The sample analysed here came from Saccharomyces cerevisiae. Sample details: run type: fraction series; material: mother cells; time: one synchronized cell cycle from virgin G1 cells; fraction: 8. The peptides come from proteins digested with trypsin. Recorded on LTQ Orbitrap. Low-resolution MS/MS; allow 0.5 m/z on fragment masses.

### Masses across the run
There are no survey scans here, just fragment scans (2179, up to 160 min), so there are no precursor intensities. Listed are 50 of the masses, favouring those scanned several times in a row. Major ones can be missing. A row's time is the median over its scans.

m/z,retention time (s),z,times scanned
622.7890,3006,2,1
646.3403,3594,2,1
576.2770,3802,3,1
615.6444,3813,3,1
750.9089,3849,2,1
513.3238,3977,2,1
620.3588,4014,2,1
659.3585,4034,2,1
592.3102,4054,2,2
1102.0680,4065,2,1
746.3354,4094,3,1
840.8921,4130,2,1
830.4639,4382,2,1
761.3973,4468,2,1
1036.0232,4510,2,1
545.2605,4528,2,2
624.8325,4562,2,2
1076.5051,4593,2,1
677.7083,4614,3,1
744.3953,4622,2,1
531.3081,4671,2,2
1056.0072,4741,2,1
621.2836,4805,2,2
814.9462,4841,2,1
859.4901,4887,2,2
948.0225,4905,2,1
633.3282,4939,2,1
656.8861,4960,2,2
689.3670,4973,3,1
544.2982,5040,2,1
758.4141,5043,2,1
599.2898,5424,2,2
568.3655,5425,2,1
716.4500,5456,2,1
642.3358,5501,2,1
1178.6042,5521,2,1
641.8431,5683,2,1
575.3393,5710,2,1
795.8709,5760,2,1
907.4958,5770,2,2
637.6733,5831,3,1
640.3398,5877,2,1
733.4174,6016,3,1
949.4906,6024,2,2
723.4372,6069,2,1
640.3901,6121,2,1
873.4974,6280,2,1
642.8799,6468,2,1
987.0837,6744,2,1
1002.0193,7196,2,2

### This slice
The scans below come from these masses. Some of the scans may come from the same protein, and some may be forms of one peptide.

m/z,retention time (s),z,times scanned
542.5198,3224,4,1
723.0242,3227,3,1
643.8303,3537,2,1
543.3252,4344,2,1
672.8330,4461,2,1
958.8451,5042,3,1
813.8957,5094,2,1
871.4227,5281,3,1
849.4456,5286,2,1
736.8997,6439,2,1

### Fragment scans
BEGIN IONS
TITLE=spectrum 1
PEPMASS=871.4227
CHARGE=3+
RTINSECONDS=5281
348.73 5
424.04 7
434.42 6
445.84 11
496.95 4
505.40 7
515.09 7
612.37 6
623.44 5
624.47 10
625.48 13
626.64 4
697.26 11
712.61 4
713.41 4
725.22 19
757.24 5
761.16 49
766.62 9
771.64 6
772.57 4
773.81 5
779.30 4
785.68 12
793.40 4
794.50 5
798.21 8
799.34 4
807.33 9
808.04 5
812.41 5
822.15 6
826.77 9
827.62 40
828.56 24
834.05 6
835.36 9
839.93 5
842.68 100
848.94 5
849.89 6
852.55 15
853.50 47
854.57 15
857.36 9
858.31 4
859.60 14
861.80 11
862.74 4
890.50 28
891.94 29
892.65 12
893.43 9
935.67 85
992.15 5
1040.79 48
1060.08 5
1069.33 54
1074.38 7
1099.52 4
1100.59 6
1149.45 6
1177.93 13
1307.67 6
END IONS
ID: EEGC[+57.0215]GPLSVYPLYGSLPPHQQQR
Certainty: 0.99
Protein: Pre-mRNA-splicing factor ATP-dependent RNA helicase PRP43 (PRP43, P53131)
Marked peaks: 348.73 = y5^2+, 793.40 = y6, 890.50 = y7, 445.84 = y7^2+, 712.61 = y12^2+, 761.16 = y13^2+, 842.68 = y14^2+, 891.94 = y15^2+, 935.67 = y16^2+, 992.15 = y17^2+, 1040.79 = y18^2+, 1069.33 = y19^2+, 766.62 = y20^3+, 1177.93 = y21^2+, 785.68 = y21^3+, 861.80 = b16^2+, 515.09 = b5-H2O, 725.22 = b7-H2O, 812.41 = b8-H2O, 1074.38 = b10-H2O

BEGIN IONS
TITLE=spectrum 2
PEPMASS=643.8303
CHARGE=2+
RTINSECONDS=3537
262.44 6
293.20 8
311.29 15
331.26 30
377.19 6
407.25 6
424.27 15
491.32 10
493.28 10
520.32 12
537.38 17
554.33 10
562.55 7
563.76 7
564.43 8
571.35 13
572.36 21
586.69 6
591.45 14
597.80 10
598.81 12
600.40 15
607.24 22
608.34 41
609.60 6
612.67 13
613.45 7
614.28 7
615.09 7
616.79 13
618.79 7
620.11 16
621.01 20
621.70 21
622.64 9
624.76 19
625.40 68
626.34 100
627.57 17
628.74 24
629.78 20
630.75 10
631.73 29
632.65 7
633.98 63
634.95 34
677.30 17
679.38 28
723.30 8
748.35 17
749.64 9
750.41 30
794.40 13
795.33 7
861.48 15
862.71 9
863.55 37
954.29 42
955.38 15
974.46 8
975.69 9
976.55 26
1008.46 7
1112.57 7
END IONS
ID: NPVILADAC[+57.0215]ASR
Certainty: 0.99
Protein: Pyruvate decarboxylase isozyme 2 (PDC5, P16467)
Marked peaks: 493.28 = y4, 564.43 = y5, 679.38 = y6, 750.41 = y7, 863.55 = y8, 976.55 = y9, 311.29 = b3, 424.27 = b4, 537.38 = b5, 608.34 = b6, 794.40 = b8, 1112.57 = b11, 331.26 = y6-H2O^2+, 293.20 = b3-H2O, 407.25 = b4-NH3, 520.32 = b5-NH3, 591.45 = b6-NH3, 1008.46 = b10-NH3, 795.33 = b8 13C

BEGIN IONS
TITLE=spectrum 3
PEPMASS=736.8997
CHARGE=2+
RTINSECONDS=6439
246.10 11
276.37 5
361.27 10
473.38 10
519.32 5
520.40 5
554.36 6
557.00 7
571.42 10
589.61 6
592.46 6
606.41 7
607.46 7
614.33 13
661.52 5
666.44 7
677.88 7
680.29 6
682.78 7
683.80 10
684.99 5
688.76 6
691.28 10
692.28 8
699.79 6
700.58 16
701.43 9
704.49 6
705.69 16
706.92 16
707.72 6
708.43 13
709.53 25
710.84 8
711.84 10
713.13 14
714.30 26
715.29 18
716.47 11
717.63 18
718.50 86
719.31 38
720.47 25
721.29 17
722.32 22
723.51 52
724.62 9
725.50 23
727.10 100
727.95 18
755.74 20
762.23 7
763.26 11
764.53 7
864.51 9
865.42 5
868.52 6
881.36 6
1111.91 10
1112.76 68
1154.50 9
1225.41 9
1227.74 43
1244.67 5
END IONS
ID: NMDPFIYLNVIK[+6.0201]
Certainty: 0.99
Protein: RNA polymerase II assembly factor RTP1 (RTP1, Q12751)
Marked peaks: 592.46 = y5, 755.74 = y6, 868.52 = y7, 1112.76 = y9, 557.00 = y9^2+, 1227.74 = y10, 614.33 = y10^2+, 246.10 = b2, 361.27 = b3, 718.50 = b6, 881.36 = b7, 864.51 = b7-NH3, 719.31 = b6 13C, 865.42 = b7-NH3 13C

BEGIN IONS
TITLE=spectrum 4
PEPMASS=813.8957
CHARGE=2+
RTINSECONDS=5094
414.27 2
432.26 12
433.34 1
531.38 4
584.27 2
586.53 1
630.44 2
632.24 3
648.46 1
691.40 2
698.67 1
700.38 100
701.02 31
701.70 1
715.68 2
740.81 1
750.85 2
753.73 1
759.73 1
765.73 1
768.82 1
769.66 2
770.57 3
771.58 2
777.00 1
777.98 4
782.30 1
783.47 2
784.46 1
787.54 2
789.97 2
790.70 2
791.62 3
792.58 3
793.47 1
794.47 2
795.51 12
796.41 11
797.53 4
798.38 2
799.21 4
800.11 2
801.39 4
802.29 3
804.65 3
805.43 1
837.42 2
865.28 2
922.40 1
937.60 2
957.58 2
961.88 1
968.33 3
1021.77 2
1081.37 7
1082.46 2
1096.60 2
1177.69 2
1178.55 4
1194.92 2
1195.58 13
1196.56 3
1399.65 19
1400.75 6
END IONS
ID: NIPSDYFC[+57.0215]VVPTSK
Certainty: 0.90
Protein: Putative 6-phosphofructo-2-kinase/fructose-2,6-bisphosphatase YLR345W (YLR345W, Q06137)
Marked peaks: 432.26 = y4, 531.38 = y5, 937.60 = y8, 1399.65 = y12, 700.38 = y12^2+, 1096.60 = b9, 1195.58 = b10, 691.40 = y12-H2O^2+, 1178.55 = b10-NH3, 433.34 = y4 13C, 1196.56 = b10 13C, 1400.75 = y12 13C

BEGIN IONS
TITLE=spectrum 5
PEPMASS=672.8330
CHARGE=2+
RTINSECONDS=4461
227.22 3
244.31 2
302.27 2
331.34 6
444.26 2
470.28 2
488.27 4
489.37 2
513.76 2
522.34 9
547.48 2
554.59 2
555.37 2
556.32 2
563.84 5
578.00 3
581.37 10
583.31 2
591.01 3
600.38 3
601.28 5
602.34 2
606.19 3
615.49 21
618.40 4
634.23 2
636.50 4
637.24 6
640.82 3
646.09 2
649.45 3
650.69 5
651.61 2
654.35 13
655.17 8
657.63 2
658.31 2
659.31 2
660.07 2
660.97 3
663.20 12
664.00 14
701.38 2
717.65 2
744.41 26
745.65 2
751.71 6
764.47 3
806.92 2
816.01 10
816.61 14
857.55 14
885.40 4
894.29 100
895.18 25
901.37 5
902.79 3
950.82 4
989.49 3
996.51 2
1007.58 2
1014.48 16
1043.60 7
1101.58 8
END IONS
ID: DGEWLYHISPK
Certainty: 0.99
Protein: Phosphomevalonate kinase (ERG8, P24521)
Marked peaks: 244.31 = y2, 331.34 = y3, 444.26 = y4, 581.37 = y5, 744.41 = y6, 857.55 = y7, 1043.60 = y8, 522.34 = y8^2+, 615.49 = y10^2+, 488.27 = b4, 601.28 = b5, 764.47 = b6, 901.37 = b7, 1014.48 = b8, 1101.58 = b9, 227.22 = y2-NH3, 583.31 = b5-H2O, 996.51 = b8-H2O, 664.00 = parent-H2O^2+, 602.34 = b5 13C

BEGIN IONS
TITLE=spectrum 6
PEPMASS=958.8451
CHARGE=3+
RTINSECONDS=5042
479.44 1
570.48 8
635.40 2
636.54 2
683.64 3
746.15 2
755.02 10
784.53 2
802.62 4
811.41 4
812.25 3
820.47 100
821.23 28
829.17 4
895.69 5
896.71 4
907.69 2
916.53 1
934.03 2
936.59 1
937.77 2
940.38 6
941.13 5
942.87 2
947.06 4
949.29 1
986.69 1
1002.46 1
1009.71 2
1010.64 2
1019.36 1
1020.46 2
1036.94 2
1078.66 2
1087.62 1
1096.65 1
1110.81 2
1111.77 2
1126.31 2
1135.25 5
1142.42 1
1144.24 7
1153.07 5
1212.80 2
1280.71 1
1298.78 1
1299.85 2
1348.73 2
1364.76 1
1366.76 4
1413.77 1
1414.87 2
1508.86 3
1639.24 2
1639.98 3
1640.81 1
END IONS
ID: VEHNITNIDGATTPPTAVASTTIPVNIK
Certainty: 0.90
Protein: Protein STB3 (STB3, Q12427)
Marked peaks: 570.48 = y5, 683.64 = y6, 1508.86 = y15, 755.02 = y15^2+, 1366.76 = b13, 1153.07 = b23^2+, 907.69 = b18-H2O^2+, 1144.24 = b23-H2O^2+

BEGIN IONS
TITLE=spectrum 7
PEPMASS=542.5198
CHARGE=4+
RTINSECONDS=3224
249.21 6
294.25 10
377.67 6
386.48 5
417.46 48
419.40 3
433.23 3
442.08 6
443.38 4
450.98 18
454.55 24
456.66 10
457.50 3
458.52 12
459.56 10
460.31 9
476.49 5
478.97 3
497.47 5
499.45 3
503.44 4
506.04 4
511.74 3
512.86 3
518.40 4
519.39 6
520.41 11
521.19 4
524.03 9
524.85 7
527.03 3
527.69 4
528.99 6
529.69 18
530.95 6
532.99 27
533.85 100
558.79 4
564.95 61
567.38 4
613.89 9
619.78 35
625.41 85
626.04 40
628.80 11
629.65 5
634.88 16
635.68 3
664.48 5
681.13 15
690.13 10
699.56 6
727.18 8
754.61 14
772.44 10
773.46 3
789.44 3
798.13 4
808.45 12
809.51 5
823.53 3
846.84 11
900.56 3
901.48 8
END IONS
ID: QHPLPSEEPLVHHDAGEFK
Certainty: 0.99
Protein: Pre-mRNA-splicing factor ATP-dependent RNA helicase PRP43 (PRP43, P53131)
Marked peaks: 294.25 = y2, 520.41 = y9^2+, 625.41 = y11^2+, 417.46 = y11^3+, 690.13 = y12^2+, 754.61 = y13^2+, 846.84 = y15^2+, 634.88 = y17^3+, 789.44 = b7, 772.44 = b7-NH3, 564.95 = b10^2+ or y15^3+, 773.46 = b7-NH3 13C

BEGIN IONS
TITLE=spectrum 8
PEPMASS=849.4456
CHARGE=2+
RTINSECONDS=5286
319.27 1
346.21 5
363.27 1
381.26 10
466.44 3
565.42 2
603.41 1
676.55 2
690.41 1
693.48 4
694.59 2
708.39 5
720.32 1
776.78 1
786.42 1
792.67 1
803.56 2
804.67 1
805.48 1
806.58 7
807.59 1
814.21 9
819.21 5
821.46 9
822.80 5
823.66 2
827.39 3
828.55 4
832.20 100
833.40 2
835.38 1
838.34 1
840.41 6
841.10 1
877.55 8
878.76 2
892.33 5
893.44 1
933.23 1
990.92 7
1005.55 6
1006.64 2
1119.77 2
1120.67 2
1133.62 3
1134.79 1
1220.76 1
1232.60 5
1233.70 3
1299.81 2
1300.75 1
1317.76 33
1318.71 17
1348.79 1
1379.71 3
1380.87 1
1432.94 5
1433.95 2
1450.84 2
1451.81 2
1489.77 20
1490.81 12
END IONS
ID: AHGDPTEIAIQVFATK
Certainty: 0.99
Protein: Sodium/potassium exporting P-type ATPase 1 (ENA1, P13587) (or a close relative)
Marked peaks: 319.27 = y3, 466.44 = y4, 565.42 = y5, 693.48 = y6, 806.58 = y7, 877.55 = y8, 1119.77 = y10, 1317.76 = y12, 1489.77 = y14, 814.21 = y15^2+, 381.26 = b4, 708.39 = b7, 821.46 = b8, 1005.55 = b10, 1133.62 = b11, 1232.60 = b12, 1379.71 = b13, 1450.84 = b14, 1299.81 = y12-H2O, 803.56 = b8-H2O, 694.59 = y6 13C, 804.67 = b8-H2O 13C, 807.59 = y7 13C, 1006.64 = b10 13C, 1120.67 = y10 13C, 1134.79 = b11 13C, 1233.70 = b12 13C, 1318.71 = y12 13C, 1380.87 = b13 13C, 1451.81 = b14 13C, 1490.81 = y14 13C

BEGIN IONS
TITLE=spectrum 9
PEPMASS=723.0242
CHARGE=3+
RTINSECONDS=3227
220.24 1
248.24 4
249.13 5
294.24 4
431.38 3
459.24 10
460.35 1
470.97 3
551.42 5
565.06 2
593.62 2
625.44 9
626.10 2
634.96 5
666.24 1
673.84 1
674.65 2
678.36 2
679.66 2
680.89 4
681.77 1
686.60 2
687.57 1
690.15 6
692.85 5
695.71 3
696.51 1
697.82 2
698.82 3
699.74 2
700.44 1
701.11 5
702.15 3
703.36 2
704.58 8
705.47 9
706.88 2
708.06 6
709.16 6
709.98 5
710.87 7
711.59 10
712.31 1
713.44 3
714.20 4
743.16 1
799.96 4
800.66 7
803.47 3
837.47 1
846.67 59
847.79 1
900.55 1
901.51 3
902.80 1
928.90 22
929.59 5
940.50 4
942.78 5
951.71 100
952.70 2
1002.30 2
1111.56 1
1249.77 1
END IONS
The same neutral mass as scan 7, in a different charge state and at about the same time. The peaks in common include scan 7's y2, y12^2+ and y15^2+.
ID: QHPLPSEEPLVHHDAGEFK
Certainty: 0.99
Protein: Pre-mRNA-splicing factor ATP-dependent RNA helicase PRP43 (PRP43, P53131)
Marked peaks: 294.24 = y2, 551.42 = y5, 803.47 = y7, 940.50 = y8, 690.15 = y12^2+, 846.67 = y15^2+, 951.71 = y17^2+, 248.24 = b2-H2O, 249.13 = b2-NH3, 459.24 = b4-NH3, 625.44 = y11^2+ or b17^3+, 928.90 = b17-NH3^2+ or b17-H2O^2+, 460.35 = b4-NH3 13C

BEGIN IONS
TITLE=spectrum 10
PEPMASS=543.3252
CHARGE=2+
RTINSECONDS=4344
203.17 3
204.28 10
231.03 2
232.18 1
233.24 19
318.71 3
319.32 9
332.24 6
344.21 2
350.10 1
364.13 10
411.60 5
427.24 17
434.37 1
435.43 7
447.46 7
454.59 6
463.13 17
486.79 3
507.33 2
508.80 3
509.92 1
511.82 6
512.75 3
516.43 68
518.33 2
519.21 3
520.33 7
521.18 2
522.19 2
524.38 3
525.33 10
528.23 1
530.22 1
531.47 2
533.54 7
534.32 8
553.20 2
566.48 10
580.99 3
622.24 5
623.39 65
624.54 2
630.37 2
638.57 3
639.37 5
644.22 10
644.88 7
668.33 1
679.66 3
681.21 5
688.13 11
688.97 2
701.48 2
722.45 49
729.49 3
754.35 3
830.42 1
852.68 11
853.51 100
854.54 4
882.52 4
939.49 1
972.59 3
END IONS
ID: AIGRIAGKDGK
Certainty: 0.90
Protein: Pre-rRNA-processing protein PNO1 (PNO1, Q99216)
Marked peaks: 204.28 = y2, 319.32 = y3, 447.46 = y4, 639.37 = b7, 882.52 = b9

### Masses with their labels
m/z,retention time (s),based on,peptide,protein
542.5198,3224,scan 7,QHPLPSEEPLVHHDAGEFK,PRP43
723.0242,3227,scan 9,QHPLPSEEPLVHHDAGEFK,PRP43
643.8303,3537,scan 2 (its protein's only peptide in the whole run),NPVILADAC[+57.0215]ASR,PDC5 (rests on one peptide)
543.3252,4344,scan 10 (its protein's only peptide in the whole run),AIGRIAGKDGK,PNO1 (rests on one peptide)
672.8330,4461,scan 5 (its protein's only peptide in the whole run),DGEWLYHISPK,ERG8 (rests on one peptide)
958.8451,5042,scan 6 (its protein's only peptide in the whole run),VEHNITNIDGATTPPTAVASTTIPVNIK,STB3 (rests on one peptide)
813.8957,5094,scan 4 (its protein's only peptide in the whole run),NIPSDYFC[+57.0215]VVPTSK,YLR345W (rests on one peptide)
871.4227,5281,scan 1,EEGC[+57.0215]GPLSVYPLYGSLPPHQQQR,PRP43
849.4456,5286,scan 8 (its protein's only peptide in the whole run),AHGDPTEIAIQVFATK,ENA1 (or a close relative) (rests on one peptide)
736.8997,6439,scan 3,NMDPFIYLNVIK[+6.0201],RTP1

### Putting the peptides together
- Scans 1, 7 and 9: 2 peptides of Pre-mRNA-splicing factor ATP-dependent RNA helicase PRP43 (PRP43, P53131). These scans cover residues 33-51 and 333-355 of its 767 residues.